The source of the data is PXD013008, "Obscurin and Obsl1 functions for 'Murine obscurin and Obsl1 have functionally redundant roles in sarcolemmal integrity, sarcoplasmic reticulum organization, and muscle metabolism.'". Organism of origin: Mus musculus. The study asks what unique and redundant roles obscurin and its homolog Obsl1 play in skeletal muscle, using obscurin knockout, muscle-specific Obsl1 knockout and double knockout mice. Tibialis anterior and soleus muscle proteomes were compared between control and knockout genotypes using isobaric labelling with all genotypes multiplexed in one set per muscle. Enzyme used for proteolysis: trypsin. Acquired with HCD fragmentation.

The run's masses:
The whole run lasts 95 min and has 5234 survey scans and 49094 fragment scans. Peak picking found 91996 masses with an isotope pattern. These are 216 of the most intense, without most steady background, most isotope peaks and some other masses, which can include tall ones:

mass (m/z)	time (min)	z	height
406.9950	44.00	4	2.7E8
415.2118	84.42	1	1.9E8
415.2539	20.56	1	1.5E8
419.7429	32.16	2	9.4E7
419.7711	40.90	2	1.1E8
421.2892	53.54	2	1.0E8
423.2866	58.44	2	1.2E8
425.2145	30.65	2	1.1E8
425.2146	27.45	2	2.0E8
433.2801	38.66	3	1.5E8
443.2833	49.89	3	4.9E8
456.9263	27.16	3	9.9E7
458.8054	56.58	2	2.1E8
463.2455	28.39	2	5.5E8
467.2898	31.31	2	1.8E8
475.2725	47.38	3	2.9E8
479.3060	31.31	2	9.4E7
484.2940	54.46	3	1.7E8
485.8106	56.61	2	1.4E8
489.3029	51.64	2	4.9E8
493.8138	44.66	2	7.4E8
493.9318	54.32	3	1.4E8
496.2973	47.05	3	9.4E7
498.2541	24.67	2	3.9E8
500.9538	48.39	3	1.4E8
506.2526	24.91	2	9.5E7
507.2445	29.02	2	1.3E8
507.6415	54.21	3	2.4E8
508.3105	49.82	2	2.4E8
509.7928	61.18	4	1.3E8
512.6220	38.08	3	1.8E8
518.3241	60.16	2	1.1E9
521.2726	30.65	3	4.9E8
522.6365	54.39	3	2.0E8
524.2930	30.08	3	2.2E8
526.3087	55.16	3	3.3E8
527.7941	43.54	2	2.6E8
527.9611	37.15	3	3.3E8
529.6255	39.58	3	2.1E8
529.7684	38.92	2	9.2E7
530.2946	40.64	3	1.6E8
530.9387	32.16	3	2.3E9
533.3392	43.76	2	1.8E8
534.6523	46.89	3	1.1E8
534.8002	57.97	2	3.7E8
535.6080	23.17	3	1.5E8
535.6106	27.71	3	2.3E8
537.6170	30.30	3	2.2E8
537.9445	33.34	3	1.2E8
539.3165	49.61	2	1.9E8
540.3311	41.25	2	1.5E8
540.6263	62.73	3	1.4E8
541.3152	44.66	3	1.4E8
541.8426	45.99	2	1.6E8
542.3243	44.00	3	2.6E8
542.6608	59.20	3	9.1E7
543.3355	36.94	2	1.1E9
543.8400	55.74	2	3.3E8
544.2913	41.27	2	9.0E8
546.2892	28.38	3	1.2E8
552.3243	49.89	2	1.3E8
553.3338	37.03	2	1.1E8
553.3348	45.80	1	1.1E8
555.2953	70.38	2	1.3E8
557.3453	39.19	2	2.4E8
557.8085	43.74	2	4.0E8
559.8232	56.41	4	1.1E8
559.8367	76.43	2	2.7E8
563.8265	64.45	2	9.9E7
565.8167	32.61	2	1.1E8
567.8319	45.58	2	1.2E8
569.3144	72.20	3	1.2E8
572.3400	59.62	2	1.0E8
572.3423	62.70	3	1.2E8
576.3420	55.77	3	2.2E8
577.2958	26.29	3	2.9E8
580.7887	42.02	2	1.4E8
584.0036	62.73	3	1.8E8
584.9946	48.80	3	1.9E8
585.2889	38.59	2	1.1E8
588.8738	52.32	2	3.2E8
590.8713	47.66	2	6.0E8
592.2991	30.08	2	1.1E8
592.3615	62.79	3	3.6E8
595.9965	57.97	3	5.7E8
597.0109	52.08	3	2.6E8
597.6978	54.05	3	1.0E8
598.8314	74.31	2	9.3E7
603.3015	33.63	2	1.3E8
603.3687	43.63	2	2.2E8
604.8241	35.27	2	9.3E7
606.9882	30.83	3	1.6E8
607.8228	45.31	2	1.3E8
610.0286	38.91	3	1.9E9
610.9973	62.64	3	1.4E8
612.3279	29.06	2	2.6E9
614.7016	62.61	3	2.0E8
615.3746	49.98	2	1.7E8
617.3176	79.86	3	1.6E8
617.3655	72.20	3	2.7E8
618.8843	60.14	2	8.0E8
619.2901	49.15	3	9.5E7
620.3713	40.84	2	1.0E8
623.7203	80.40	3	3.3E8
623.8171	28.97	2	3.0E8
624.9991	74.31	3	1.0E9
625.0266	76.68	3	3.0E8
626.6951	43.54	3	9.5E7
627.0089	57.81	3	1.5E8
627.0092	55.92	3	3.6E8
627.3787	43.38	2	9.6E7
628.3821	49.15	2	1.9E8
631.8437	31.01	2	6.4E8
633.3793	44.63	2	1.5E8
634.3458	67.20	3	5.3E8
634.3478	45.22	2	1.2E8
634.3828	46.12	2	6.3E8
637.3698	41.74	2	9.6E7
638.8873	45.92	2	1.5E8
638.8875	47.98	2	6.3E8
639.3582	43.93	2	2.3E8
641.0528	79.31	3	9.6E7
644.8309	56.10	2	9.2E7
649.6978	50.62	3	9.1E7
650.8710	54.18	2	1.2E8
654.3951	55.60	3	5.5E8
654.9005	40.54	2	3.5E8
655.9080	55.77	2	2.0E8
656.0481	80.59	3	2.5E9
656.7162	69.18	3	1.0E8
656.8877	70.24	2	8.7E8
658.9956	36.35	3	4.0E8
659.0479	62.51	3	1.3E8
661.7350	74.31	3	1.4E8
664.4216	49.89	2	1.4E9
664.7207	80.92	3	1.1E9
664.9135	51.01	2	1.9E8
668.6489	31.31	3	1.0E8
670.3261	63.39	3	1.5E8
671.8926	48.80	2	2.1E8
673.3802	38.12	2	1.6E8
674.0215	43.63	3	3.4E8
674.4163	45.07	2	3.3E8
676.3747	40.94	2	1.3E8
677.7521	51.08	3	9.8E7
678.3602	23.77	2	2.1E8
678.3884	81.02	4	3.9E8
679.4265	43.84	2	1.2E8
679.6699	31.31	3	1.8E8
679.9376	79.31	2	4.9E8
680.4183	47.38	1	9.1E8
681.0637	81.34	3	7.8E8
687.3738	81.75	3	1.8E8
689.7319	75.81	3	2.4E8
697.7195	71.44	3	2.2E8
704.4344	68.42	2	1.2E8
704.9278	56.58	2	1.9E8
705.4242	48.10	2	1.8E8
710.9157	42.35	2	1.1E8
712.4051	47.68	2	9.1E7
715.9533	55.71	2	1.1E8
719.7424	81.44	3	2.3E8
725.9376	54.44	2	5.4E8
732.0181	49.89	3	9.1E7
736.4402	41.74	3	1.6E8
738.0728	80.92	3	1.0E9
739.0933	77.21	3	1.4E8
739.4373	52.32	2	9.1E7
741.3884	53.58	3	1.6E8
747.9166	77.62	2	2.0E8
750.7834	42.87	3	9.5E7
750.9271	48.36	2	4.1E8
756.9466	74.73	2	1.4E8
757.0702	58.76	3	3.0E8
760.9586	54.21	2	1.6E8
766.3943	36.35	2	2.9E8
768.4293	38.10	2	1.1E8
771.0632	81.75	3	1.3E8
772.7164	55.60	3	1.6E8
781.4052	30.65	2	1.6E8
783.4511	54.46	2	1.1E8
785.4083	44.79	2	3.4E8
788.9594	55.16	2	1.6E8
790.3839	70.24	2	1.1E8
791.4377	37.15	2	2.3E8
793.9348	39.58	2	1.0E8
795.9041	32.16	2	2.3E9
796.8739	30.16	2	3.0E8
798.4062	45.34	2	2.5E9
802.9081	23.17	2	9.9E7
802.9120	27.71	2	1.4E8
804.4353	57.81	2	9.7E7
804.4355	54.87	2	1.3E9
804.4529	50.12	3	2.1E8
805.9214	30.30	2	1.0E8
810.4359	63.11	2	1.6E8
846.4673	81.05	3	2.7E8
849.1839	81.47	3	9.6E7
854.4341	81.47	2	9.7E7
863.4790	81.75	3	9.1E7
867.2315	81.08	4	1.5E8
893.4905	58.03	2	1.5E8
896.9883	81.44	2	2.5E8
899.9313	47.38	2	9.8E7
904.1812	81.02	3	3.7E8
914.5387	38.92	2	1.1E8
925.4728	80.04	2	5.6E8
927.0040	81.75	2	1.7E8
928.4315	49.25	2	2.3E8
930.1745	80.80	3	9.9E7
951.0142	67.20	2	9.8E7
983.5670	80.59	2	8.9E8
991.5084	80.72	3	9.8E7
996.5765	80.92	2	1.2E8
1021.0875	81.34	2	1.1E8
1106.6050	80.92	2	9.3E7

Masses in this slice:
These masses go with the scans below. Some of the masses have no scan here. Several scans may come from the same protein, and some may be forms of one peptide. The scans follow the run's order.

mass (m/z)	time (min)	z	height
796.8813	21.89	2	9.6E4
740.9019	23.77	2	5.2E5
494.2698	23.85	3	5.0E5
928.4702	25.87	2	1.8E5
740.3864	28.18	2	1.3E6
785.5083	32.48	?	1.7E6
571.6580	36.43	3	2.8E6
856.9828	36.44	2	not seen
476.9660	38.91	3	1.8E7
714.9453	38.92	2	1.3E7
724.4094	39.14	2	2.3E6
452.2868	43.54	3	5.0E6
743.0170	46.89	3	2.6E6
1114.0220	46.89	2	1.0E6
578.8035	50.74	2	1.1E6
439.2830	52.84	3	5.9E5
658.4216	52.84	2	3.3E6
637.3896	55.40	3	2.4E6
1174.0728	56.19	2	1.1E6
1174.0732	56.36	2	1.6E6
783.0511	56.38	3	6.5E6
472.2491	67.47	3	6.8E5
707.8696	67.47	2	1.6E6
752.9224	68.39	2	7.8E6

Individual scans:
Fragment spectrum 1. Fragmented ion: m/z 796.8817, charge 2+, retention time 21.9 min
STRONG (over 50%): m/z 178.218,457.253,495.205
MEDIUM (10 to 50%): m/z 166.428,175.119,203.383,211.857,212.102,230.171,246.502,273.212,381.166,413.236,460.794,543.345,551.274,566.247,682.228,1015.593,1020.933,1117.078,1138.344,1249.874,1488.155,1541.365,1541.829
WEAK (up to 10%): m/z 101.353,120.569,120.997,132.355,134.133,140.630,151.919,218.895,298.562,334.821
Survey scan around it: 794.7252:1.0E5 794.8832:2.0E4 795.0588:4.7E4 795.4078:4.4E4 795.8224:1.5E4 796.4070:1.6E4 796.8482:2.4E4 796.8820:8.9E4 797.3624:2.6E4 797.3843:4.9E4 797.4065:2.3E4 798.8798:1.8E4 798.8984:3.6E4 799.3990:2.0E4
Likeliest peptide: [TMT6plex]-C[Trioxidation]NAVINEDPNAR
ID confidence: uncertain
Also possible: -
Source protein: Kinesin-like protein KIF1C (Kif1c, O35071), if the peptide is right
Peak assignments:
* 175.12 = y1
* 230.17 = intact tag
* 381.17 = b1
* 457.25 = y4
* 495.21 = b2
* 566.25 = b3

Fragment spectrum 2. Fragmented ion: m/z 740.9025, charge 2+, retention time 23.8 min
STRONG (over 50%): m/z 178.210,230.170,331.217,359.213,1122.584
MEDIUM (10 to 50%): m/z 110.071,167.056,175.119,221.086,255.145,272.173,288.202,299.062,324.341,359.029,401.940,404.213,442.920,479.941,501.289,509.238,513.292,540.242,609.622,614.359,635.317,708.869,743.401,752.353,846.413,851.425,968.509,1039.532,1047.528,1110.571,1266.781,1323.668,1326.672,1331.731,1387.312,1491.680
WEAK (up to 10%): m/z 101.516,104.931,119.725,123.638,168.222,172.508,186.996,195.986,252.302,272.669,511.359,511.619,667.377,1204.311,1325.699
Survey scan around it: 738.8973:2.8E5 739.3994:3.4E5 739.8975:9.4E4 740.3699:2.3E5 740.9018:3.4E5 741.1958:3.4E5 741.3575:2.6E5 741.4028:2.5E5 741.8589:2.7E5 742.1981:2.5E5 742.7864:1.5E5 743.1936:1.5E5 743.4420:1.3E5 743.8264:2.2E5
Likeliest peptide: [TMT6plex]-EPGPGAETAAVPR
ID confidence: secure
Also possible: -
Source protein: Cytosolic 5'-nucleotidase 1A (Nt5c1a, A3KFX0)
Peak assignments:
* 175.12 = y1
* 230.17 = intact tag
* 255.15 = y2-NH3
* 272.17 = y2
* 331.22 = a1
* 359.21 = b1
* 509.24 = int(PGPGAE)
* 513.29 = b3
* 614.36 = y6
* 743.40 = y7
* 968.51 = y10
* 1039.53 = b9
* 1110.57 = b10
* 1122.58 = y12

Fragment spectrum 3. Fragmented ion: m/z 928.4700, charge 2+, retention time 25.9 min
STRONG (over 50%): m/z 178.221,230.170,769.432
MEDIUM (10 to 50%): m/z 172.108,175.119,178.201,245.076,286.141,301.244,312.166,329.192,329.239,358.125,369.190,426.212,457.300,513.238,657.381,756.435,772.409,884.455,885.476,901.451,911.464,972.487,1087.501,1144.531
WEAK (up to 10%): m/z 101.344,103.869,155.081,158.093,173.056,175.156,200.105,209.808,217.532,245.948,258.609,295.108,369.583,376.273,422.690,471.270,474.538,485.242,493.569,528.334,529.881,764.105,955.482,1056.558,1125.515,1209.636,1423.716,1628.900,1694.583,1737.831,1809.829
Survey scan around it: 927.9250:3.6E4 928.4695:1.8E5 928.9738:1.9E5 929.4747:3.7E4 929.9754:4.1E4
Likeliest peptide: [TMT6plex]-VQAEDEAN[Deamidated]GLQAAPGR
ID confidence: secure
Also possible: -
Source protein: CAP-Gly domain-containing linker protein 1 (Clip1, Q922J3)
Peak assignments:
* 155.08 = int(PG)
* 158.09 = y1-NH3
* 172.11 = int(QA-CO)
* 173.06 = int(N[Deamidated]G)
* 175.12 = y1
* 200.11 = int(QA)
* 230.17 = intact tag
* 245.08 = int(ED)
* 286.14 = int(N[Deamidated]GL)
* 301.24 = a1
* 312.17 = y3-NH3
* 329.19 = y3
* 329.24 = b1
* 457.30 = b2
* 471.27 = y5
* 528.33 = b3
* 657.38 = b4
* 769.43 = y8
* 772.41 = b5
* 884.46 = y9
* 901.45 = b6
* 955.48 = y10
* 972.49 = b7
* 1087.50 = b8
* 1144.53 = b9

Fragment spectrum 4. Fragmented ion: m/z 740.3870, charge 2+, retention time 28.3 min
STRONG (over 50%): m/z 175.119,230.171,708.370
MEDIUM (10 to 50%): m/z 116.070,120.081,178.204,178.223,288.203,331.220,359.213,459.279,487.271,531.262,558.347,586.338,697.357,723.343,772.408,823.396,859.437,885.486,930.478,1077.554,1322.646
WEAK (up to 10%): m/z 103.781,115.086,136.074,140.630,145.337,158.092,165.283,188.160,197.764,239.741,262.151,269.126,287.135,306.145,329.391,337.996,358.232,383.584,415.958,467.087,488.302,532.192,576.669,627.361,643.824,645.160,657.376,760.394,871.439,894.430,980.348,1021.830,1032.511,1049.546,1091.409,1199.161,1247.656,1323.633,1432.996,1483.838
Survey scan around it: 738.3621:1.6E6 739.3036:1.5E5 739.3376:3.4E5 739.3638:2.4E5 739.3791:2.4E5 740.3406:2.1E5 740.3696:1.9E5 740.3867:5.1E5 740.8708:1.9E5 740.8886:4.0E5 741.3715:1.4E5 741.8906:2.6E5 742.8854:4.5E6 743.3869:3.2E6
Likeliest peptide: [TMT6plex]-EQVAN[Deamidated]SAFVER
ID confidence: secure
Also possible: -
Source protein: Heat shock protein HSP 90-beta (Hsp90ab1, P11499)
Peak assignments:
* 120.08 = imm(F)
* 158.09 = y1-NH3
* 175.12 = y1
* 230.17 = intact tag
* 287.14 = y2-NH3
* 306.15 = int(SAF)
* 331.22 = a1
* 359.21 = b1
* 459.28 = a2
* 487.27 = b2
* 558.35 = a3
* 586.34 = b3
* 657.38 = b4
* 708.37 = y6
* 772.41 = b5
* 823.40 = y7
* 859.44 = b6
* 894.43 = y8
* 930.48 = b7
* 1049.55 = a8
* 1077.55 = b8

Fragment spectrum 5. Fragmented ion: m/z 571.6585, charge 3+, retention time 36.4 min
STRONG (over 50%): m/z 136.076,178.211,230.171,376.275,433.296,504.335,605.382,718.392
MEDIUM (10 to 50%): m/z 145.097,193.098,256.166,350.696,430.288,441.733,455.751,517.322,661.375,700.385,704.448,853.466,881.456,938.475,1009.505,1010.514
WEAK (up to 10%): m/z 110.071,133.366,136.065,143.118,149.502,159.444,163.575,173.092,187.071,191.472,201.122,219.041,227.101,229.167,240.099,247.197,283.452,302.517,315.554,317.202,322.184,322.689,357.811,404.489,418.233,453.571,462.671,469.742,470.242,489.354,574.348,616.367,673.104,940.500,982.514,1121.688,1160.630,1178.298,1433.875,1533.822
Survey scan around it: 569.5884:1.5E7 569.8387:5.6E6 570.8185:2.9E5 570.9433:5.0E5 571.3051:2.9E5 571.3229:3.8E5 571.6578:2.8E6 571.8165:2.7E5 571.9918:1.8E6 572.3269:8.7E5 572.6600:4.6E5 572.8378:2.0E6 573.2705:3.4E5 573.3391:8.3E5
Likeliest peptide: [TMT6plex]-SLSGSGYGAVTAGK[TMT6plex]
ID confidence: secure
Also possible: -
Source protein: Smoothelin-like protein 2 (Smtnl2, Q8CI12)
Peak assignments:
* 136.08 = imm(Y)
* 145.10 = int(TA-CO)
* 173.09 = int(TA)
* 201.12 = int(LS)
* 230.17 = intact tag
* 317.20 = b1
* 376.28 = y1
* 430.29 = b2
* 433.30 = y2
* 504.34 = y3
* 517.32 = b3
* 574.35 = b4
* 605.38 = y4
* 661.38 = b5
* 700.39 = b6-H2O
* 704.45 = y5
* 718.39 = b6
* 853.47 = a7
* 881.46 = b7
* 938.48 = b8
* 1009.51 = b9
* 1010.51 = b9 isotope

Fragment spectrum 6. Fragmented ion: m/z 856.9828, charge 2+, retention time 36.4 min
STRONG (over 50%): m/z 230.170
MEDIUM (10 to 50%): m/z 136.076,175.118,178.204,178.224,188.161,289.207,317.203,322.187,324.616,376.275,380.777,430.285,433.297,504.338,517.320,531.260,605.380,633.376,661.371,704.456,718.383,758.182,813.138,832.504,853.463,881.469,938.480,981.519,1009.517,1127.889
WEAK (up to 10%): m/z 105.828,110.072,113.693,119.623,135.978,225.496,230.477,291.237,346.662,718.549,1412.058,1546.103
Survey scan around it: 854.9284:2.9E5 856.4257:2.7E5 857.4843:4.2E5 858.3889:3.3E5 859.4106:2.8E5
The same neutral mass as scan 5, at another charge and at about the same time. The peaks in common include that scan's b7, b8, b9, y1, y2, y3, y4 and y5.
Likeliest peptide: [TMT6plex]-SLSGSGYGAVTAGK[TMT6plex]
ID confidence: secure
Also possible: -
Source protein: Smoothelin-like protein 2 (Smtnl2, Q8CI12)
Peak assignments:
* 136.08 = imm(Y)
* 230.17 = intact tag
* 289.21 = a1
* 317.20 = b1
* 376.28 = y1
* 430.29 = b2
* 433.30 = y2
* 504.34 = y3
* 517.32 = b3
* 605.38 = y4
* 633.38 = a5
* 661.37 = b5
* 704.46 = y5
* 718.38 = b6
* 832.50 = y7
* 853.46 = a7
* 881.47 = b7
* 938.48 = b8
* 981.52 = a9
* 1009.52 = b9

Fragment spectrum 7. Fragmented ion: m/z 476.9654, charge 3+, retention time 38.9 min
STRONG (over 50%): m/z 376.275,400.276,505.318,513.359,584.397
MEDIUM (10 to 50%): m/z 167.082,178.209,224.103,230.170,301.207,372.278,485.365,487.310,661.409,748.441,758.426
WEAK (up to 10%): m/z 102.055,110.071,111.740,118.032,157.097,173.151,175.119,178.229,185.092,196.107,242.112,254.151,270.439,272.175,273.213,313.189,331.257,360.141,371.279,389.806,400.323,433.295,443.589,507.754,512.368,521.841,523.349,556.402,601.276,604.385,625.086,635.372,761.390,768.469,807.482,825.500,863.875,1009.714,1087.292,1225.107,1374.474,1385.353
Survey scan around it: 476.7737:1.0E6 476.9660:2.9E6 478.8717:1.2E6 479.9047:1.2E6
Likeliest peptide: [TMT6plex]-AVIAPSGVEK[TMT6plex]
ID confidence: secure
Also possible: -
Source protein: NADH dehydrogenase [ubiquinone] 1 beta subcomplex subunit 11, mitochondrial (Ndufb11, O09111)
Peak assignments:
* 102.06 = imm(E)
* 157.10 = int(GV)
* 167.08 = int(PS-H2O)
* 185.09 = int(PS)
* 224.10 = int(PSG-H2O)
* 230.17 = intact tag
* 242.11 = int(PSG)
* 273.21 = a1
* 301.21 = b1
* 372.28 = a2
* 376.28 = y1
* 400.28 = b2
* 485.37 = a3
* 487.31 = y2-H2O
* 505.32 = y2
* 513.36 = b3
* 556.40 = a4
* 584.40 = b4
* 604.39 = y3
* 661.41 = y4
* 748.44 = y5
* 825.50 = b7

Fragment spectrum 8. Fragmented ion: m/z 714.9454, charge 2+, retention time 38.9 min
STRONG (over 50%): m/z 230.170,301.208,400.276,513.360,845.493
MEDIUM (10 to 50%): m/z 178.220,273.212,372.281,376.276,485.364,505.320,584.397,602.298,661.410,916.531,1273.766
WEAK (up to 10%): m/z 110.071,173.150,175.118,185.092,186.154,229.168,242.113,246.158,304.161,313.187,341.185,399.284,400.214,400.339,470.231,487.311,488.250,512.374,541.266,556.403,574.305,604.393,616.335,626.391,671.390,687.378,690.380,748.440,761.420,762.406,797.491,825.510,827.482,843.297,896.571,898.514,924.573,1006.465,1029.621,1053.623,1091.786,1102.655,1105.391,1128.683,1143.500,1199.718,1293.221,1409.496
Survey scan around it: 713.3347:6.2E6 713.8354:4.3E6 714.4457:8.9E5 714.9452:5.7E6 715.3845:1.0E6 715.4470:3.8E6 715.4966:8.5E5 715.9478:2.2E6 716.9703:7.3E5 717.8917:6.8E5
Same neutral mass as scan 7, in a different charge state and at about the same time. Shared peaks include scan 7's b3, b4, b7, y1, y2, y3, y4 and y5.
Likeliest peptide: [TMT6plex]-AVIAPSGVEK[TMT6plex]
ID confidence: secure
Also possible: -
Source protein: NADH dehydrogenase [ubiquinone] 1 beta subcomplex subunit 11, mitochondrial (Ndufb11, O09111)
Peak assignments:
* 185.09 = int(PS)
* 230.17 = intact tag
* 242.11 = int(PSG)
* 273.21 = a1
* 301.21 = b1
* 341.19 = int(PSGV)
* 372.28 = a2
* 376.28 = y1
* 400.28 = b2
* 485.36 = a3
* 487.31 = y2-H2O
* 505.32 = y2
* 513.36 = b3
* 556.40 = a4
* 584.40 = b4
* 604.39 = y3
* 661.41 = y4
* 748.44 = y5
* 825.51 = b7
* 827.48 = y6-H2O
* 845.49 = y6
* 898.51 = y7-H2O
* 916.53 = y7
* 924.57 = b8
* 1029.62 = y8
* 1053.62 = b9
* 1128.68 = y9

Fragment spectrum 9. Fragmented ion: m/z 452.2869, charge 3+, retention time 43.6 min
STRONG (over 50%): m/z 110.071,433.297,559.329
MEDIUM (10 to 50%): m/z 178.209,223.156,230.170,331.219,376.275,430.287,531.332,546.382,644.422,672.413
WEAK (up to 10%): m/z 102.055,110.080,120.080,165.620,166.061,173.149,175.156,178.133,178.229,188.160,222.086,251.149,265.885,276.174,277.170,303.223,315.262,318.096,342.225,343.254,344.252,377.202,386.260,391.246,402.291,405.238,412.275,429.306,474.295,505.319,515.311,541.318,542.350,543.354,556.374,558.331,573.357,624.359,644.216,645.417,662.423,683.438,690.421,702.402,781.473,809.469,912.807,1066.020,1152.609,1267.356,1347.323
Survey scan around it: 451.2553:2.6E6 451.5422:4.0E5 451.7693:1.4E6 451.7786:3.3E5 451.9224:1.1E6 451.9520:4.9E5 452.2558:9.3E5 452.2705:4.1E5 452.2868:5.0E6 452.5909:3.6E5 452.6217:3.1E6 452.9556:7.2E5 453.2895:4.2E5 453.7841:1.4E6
Likeliest peptide: [TMT6plex]-TVELHIGK[TMT6plex]
ID confidence: secure
Also possible: -
Source protein: Myosin-binding protein C, fast-type (Mybpc2, Q5XKE0)
Peak assignments:
* 102.06 = imm(E)
* 110.07 = imm(H)
* 223.16 = int(LH-CO)
* 230.17 = intact tag
* 251.15 = int(LH)
* 303.22 = a1
* 331.22 = b1
* 342.23 = y4(2+)
* 376.28 = y1
* 402.29 = a2
* 405.24 = b5(2+)
* 412.28 = b2-H2O
* 430.29 = b2
* 433.30 = y2
* 531.33 = a3
* 541.32 = b3-H2O
* 546.38 = y3
* 559.33 = b3
* 644.42 = a4
* 672.41 = b4
* 683.44 = y4
* 781.47 = a5
* 809.47 = b5

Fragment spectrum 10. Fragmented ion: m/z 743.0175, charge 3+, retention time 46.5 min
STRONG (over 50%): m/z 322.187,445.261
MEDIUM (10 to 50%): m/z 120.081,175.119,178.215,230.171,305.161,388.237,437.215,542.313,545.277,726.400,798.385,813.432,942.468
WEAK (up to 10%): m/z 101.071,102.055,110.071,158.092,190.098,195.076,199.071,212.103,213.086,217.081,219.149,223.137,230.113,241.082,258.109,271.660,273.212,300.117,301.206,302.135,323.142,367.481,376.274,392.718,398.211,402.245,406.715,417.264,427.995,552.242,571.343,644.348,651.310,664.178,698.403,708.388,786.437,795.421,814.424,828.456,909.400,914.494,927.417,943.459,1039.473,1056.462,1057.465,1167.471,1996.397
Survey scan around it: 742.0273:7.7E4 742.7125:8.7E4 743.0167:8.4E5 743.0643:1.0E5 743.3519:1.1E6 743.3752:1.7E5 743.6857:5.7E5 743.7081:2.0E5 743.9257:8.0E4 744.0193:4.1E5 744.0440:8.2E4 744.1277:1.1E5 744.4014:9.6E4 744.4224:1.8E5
Likeliest peptide: [TMT6plex]-ASGPPSSETQEEFVDDFR
ID confidence: secure
Also possible: -
Source protein: CAP-Gly domain-containing linker protein 1 (Clip1, Q922J3)
Peak assignments:
* 101.07 = imm(Q)
* 102.06 = imm(E)
* 120.08 = imm(F)
* 158.09 = y1-NH3
* 175.12 = y1
* 199.07 = int(SE-H2O)
* 212.10 = int(TQ-H2O)
* 217.08 = int(SE)
* 230.11 = int(TQ)
* 230.17 = intact tag
* 258.11 = int(QE)
* 273.21 = a1
* 301.21 = b1
* 305.16 = y2-NH3
* 322.19 = y2
* 388.24 = b2
* 417.26 = a3
* 437.22 = y3
* 445.26 = b3
* 542.31 = b4
* 552.24 = y4
* 651.31 = y5
* 698.40 = a6
* 708.39 = b6-H2O
* 726.40 = b6
* 795.42 = b7-H2O
* 798.39 = y6
* 813.43 = b7
* 909.40 = y7-H2O
* 927.42 = y7
* 942.47 = b8
* 1056.46 = y8
* 1057.47 = y8 isotope

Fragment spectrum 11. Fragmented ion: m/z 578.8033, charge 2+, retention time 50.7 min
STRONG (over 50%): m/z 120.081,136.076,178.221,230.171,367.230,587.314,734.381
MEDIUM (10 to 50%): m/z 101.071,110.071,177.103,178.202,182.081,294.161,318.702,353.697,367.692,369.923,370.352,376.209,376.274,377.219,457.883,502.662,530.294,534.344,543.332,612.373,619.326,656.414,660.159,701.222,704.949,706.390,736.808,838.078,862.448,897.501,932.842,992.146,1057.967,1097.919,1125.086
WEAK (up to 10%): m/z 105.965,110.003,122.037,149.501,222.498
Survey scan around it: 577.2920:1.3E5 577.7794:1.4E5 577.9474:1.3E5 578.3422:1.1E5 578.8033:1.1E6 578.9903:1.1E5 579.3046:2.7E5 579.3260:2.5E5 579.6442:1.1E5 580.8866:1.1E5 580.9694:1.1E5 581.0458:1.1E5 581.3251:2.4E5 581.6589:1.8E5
Likeliest peptide: [TMT6plex]-HYGFQLY
ID confidence: probable
Also possible: -
Source protein: Proteasome subunit alpha type-4 (Psma4, Q9R1P0)
Peak assignments:
* 101.07 = imm(Q)
* 110.07 = imm(H)
* 120.08 = imm(F)
* 136.08 = imm(Y)
* 182.08 = y1
* 230.17 = intact tag
* 367.23 = b1
* 367.69 = b4(2+)
* 530.29 = b2
* 587.31 = b3
* 706.39 = a4
* 734.38 = b4
* 862.45 = b5

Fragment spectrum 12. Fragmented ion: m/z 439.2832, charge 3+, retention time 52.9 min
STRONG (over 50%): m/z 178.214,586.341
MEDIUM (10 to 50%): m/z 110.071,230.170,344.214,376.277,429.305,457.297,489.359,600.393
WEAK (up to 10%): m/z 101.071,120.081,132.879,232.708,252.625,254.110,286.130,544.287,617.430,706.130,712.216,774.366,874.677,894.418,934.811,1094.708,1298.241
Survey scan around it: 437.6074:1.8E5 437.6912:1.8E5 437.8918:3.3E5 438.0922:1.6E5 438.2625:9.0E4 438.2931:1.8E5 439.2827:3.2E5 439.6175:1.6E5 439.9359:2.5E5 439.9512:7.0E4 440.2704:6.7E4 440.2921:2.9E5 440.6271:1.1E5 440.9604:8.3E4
Likeliest peptide: [TMT6plex]-NLELQLK[TMT6plex]
ID confidence: secure
Also possible: -
Source protein: CAP-Gly domain-containing linker protein 1 (Clip1, Q922J3)
Peak assignments:
* 101.07 = imm(Q)
* 230.17 = intact tag
* 344.21 = b1
* 376.28 = y1
* 429.31 = a2
* 457.30 = b2
* 489.36 = y2
* 586.34 = b3
* 600.39 = y3-NH3

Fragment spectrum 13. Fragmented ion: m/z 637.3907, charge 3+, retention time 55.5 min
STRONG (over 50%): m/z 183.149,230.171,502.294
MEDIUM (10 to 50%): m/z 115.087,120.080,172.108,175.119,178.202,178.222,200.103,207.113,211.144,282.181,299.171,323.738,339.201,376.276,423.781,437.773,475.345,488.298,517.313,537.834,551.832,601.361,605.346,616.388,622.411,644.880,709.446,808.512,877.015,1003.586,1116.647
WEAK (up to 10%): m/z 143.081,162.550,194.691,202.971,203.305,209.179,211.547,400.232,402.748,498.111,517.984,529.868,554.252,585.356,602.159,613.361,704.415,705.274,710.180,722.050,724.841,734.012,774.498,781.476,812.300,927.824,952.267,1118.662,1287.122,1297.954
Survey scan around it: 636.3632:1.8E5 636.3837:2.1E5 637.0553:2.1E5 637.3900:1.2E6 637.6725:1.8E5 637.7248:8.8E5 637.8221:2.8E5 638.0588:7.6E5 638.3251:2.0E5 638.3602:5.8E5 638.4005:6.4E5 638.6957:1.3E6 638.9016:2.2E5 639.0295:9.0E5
Likeliest peptide: [TMT6plex]-SK[TMT6plex]AEEVVSFVK[TMT6plex]
ID confidence: secure
Also possible: -
Source protein: FUN14 domain-containing protein 2 (Fundc2, Q9D6K8)
Peak assignments:
* 120.08 = imm(F)
* 230.17 = intact tag
* 376.28 = y1
* 437.77 = b4(2+)
* 475.35 = y2
* 502.29 = b5(2+)
* 551.83 = b6(2+)
* 601.36 = b7(2+)
* 622.41 = y3
* 644.88 = b8(2+)
* 709.45 = y4
* 808.51 = y5
* 1003.59 = b5

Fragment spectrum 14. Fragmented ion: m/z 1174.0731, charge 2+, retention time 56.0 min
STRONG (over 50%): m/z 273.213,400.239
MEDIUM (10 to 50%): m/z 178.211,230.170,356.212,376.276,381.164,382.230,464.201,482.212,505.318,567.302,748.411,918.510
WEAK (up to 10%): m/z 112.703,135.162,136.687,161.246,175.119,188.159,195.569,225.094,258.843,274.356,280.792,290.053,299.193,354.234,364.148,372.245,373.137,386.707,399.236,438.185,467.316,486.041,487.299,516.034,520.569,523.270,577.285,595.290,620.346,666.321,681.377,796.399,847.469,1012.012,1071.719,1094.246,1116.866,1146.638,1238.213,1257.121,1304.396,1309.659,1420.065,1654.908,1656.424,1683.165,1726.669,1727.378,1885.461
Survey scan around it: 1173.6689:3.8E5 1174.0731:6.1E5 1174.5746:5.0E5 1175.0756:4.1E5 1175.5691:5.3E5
Likeliest peptide: [TMT6plex]-C[Trioxidation]TLADDAAYEVAVQDEK[TMT6plex]
ID confidence: probable
Also possible: -
Source protein: Myosin-binding protein C, fast-type (Mybpc2, Q5XKE0)
Peak assignments:
* 230.17 = intact tag
* 364.15 = int(AYE)
* 373.14 = int(QDE)
* 376.28 = y1
* 381.16 = b1
* 464.20 = b2-H2O
* 482.21 = b2
* 487.30 = y2-H2O
* 505.32 = y2
* 567.30 = a3
* 577.29 = b3-H2O
* 595.29 = b3
* 620.35 = y3
* 748.41 = y4
* 847.47 = y5
* 918.51 = y6

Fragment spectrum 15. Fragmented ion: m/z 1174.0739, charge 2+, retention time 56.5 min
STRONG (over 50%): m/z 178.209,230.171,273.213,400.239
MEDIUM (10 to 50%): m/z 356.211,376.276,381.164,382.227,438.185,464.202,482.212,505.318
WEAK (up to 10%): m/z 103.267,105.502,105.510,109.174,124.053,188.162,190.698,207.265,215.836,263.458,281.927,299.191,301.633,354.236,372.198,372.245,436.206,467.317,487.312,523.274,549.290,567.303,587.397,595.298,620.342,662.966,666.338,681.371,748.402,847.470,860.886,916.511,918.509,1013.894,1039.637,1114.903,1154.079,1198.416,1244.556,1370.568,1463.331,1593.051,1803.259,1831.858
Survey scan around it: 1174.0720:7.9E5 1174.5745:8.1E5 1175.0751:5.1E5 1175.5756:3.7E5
Same precursor as scan 14 and at about the same time. The peaks in common include scan 14's b2, b3, y1, y2, y3, y4, y5 and y6.
Likeliest peptide: [TMT6plex]-C[Trioxidation]TLADDAAYEVAVQDEK[TMT6plex]
ID confidence: probable
Also possible: -
Source protein: Myosin-binding protein C, fast-type (Mybpc2, Q5XKE0)
Peak assignments:
* 230.17 = intact tag
* 376.28 = y1
* 381.16 = b1
* 464.20 = b2-H2O
* 482.21 = b2
* 487.31 = y2-H2O
* 505.32 = y2
* 567.30 = a3
* 595.30 = b3
* 620.34 = y3
* 666.34 = b4
* 748.40 = y4
* 847.47 = y5
* 918.51 = y6

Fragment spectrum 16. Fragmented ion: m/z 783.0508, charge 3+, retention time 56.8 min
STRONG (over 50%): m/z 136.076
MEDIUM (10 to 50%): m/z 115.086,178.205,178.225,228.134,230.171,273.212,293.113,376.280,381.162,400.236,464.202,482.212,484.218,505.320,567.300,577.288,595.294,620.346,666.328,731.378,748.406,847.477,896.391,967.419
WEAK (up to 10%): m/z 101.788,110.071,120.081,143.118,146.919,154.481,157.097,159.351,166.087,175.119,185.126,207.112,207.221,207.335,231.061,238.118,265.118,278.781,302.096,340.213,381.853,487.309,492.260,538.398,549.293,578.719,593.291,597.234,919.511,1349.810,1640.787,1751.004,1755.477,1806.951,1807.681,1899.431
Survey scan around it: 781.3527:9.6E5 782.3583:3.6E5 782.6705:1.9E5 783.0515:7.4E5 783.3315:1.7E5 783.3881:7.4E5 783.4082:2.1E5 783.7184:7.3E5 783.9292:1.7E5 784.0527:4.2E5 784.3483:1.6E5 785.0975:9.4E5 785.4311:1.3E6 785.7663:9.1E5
Same neutral mass as scan 14, at another charge. Recurring here: that scan's b1, b2, b3, y1, y2, y3, y4 and y5.
Likeliest peptide: [TMT6plex]-C[Trioxidation]TLADDAAYEVAVQDEK[TMT6plex]
ID confidence: probable
Also possible: -
Source protein: Myosin-binding protein C, fast-type (Mybpc2, Q5XKE0)
Peak assignments:
* 136.08 = imm(Y)
* 228.13 = int(VQ)
* 230.17 = intact tag
* 231.06 = int(DD)
* 265.12 = int(YE-CO)
* 293.11 = int(YE)
* 302.10 = int(ADD)
* 376.28 = y1
* 381.16 = b1
* 464.20 = b2-H2O
* 482.21 = b2
* 487.31 = y2-H2O
* 505.32 = y2
* 567.30 = a3
* 577.29 = b3-H2O
* 595.29 = b3
* 620.35 = y3
* 666.33 = b4
* 731.38 = y4-NH3
* 748.41 = y4
* 847.48 = y5
* 896.39 = b6
* 967.42 = b7

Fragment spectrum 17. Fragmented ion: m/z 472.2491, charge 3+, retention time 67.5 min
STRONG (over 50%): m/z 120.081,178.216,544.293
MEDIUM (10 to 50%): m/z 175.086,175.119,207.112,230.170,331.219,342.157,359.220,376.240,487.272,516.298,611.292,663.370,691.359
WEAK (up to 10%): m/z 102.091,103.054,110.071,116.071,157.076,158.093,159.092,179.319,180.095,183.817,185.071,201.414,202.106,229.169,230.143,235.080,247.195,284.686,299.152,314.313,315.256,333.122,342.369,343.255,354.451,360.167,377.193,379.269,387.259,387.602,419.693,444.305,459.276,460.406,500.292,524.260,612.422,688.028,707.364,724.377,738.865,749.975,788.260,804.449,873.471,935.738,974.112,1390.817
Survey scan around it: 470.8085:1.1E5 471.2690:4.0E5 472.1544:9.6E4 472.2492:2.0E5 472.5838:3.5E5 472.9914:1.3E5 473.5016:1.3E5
Likeliest peptide: [TMT6plex]-EQGFLSYWR
ID confidence: secure
Also possible: -
Source protein: ADP/ATP translocase 4 (Slc25a31, Q3V132)
Peak assignments:
* 120.08 = imm(F)
* 158.09 = y1-NH3
* 159.09 = imm(W)
* 175.12 = y1
* 230.17 = intact tag
* 331.22 = a1
* 459.28 = a2
* 487.27 = b2
* 516.30 = a3
* 524.26 = y3
* 544.29 = b3
* 611.29 = y4
* 663.37 = a4
* 691.36 = b4
* 724.38 = y5
* 804.45 = b5
* 873.47 = b6-H2O

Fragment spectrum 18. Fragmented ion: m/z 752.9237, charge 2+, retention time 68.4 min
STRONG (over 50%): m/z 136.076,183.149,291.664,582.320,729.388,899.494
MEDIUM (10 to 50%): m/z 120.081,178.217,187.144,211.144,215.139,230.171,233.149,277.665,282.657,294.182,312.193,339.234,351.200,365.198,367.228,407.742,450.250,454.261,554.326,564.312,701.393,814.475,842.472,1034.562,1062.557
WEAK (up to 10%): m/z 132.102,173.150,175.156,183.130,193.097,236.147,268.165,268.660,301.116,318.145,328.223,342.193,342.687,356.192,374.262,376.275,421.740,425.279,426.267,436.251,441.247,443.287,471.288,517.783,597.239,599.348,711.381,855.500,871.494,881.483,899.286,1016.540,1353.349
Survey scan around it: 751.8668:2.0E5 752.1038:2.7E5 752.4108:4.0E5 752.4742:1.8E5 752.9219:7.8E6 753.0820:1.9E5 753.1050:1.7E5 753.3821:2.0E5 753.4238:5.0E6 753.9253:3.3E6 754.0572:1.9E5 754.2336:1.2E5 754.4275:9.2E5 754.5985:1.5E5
Likeliest peptide: [TMT6plex]-HSQFIGYPITL
ID confidence: secure
Also possible: -
Source protein: Heat shock protein HSP 90-beta (Hsp90ab1, P11499) (or a close relative)
Peak assignments:
* 120.08 = imm(F)
* 132.10 = y1
* 136.08 = imm(Y)
* 183.15 = int(PI-CO)
* 211.14 = int(PI)
* 215.14 = y2-H2O
* 230.17 = intact tag
* 233.15 = y2
* 294.18 = int(PIT-H2O)
* 312.19 = int(PIT)
* 318.15 = int(GYP)
* 328.22 = y3-H2O
* 339.23 = a1
* 367.23 = b1
* 421.74 = b5(2+)
* 425.28 = y4-H2O
* 426.27 = a2
* 436.25 = b2-H2O
* 441.25 = b6-H2O(2+)
* 443.29 = y4
* 450.25 = b6(2+)
* 454.26 = b2
* 554.33 = a3
* 564.31 = b3-H2O
* 582.32 = b3
* 701.39 = a4
* 711.38 = b4-H2O
* 729.39 = b4
* 814.48 = a5
* 842.47 = b5
* 871.49 = a6
* 881.48 = b6-H2O
* 899.49 = b6
* 1034.56 = y9-NH3
* 1062.56 = b7

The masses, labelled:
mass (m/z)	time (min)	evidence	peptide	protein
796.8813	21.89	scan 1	[TMT6plex]-C[Trioxidation]NAVINEDPNAR (only a guess)	Kif1c, if the peptide is right
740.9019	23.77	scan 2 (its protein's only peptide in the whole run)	[TMT6plex]-EPGPGAETAAVPR	Nt5c1a (rests on one peptide)
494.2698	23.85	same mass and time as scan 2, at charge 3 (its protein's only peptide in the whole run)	[TMT6plex]-EPGPGAETAAVPR	Nt5c1a (rests on one peptide)
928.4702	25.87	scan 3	[TMT6plex]-VQAEDEAN[Deamidated]GLQAAPGR	Clip1
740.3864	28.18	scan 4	[TMT6plex]-EQVAN[Deamidated]SAFVER	Hsp90ab1
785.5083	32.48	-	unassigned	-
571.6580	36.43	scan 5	[TMT6plex]-SLSGSGYGAVTAGK[TMT6plex]	Smtnl2
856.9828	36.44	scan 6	[TMT6plex]-SLSGSGYGAVTAGK[TMT6plex]	Smtnl2
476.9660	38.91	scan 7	[TMT6plex]-AVIAPSGVEK[TMT6plex]	Ndufb11
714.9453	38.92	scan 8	[TMT6plex]-AVIAPSGVEK[TMT6plex]	Ndufb11
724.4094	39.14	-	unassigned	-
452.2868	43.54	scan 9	[TMT6plex]-TVELHIGK[TMT6plex]	Mybpc2
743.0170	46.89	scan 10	[TMT6plex]-ASGPPSSETQEEFVDDFR	Clip1
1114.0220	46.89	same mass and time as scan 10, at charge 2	[TMT6plex]-ASGPPSSETQEEFVDDFR	Clip1
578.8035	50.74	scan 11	[TMT6plex]-HYGFQLY	Psma4
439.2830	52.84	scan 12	[TMT6plex]-NLELQLK[TMT6plex]	Clip1
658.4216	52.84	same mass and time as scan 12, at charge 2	[TMT6plex]-NLELQLK[TMT6plex]	Clip1
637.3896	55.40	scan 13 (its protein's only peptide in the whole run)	[TMT6plex]-SK[TMT6plex]AEEVVSFVK[TMT6plex]	Fundc2 (rests on one peptide)
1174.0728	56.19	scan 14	[TMT6plex]-C[Trioxidation]TLADDAAYEVAVQDEK[TMT6plex]	Mybpc2
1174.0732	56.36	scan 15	[TMT6plex]-C[Trioxidation]TLADDAAYEVAVQDEK[TMT6plex]	Mybpc2
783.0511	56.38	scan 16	[TMT6plex]-C[Trioxidation]TLADDAAYEVAVQDEK[TMT6plex]	Mybpc2
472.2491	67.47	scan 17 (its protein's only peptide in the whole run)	[TMT6plex]-EQGFLSYWR	Slc25a31 (rests on one peptide)
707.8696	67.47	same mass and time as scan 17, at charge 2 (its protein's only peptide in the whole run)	[TMT6plex]-EQGFLSYWR	Slc25a31 (rests on one peptide)
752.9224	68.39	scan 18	[TMT6plex]-HSQFIGYPITL	Hsp90ab1 (or a close relative)

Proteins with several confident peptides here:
- Scans 3, 10 and 12: 3 peptides of CAP-Gly domain-containing linker protein 1 (Clip1, Q922J3). These scans cover residues 42-59, 128-143 and 1242-1248 of its 1391 residues.
- Scans 4 and 18: 2 peptides of Heat shock protein HSP 90-beta (Hsp90ab1, P11499). These scans cover residues 205-215 and 492-502 of its 724 residues. 1 of the peptides could also come from a close relative.
- Scans 9, 14, 15 and 16: 2 peptides of Myosin-binding protein C, fast-type (Mybpc2, Q5XKE0). These scans cover residues 114-121 and 313-329 of its 1136 residues.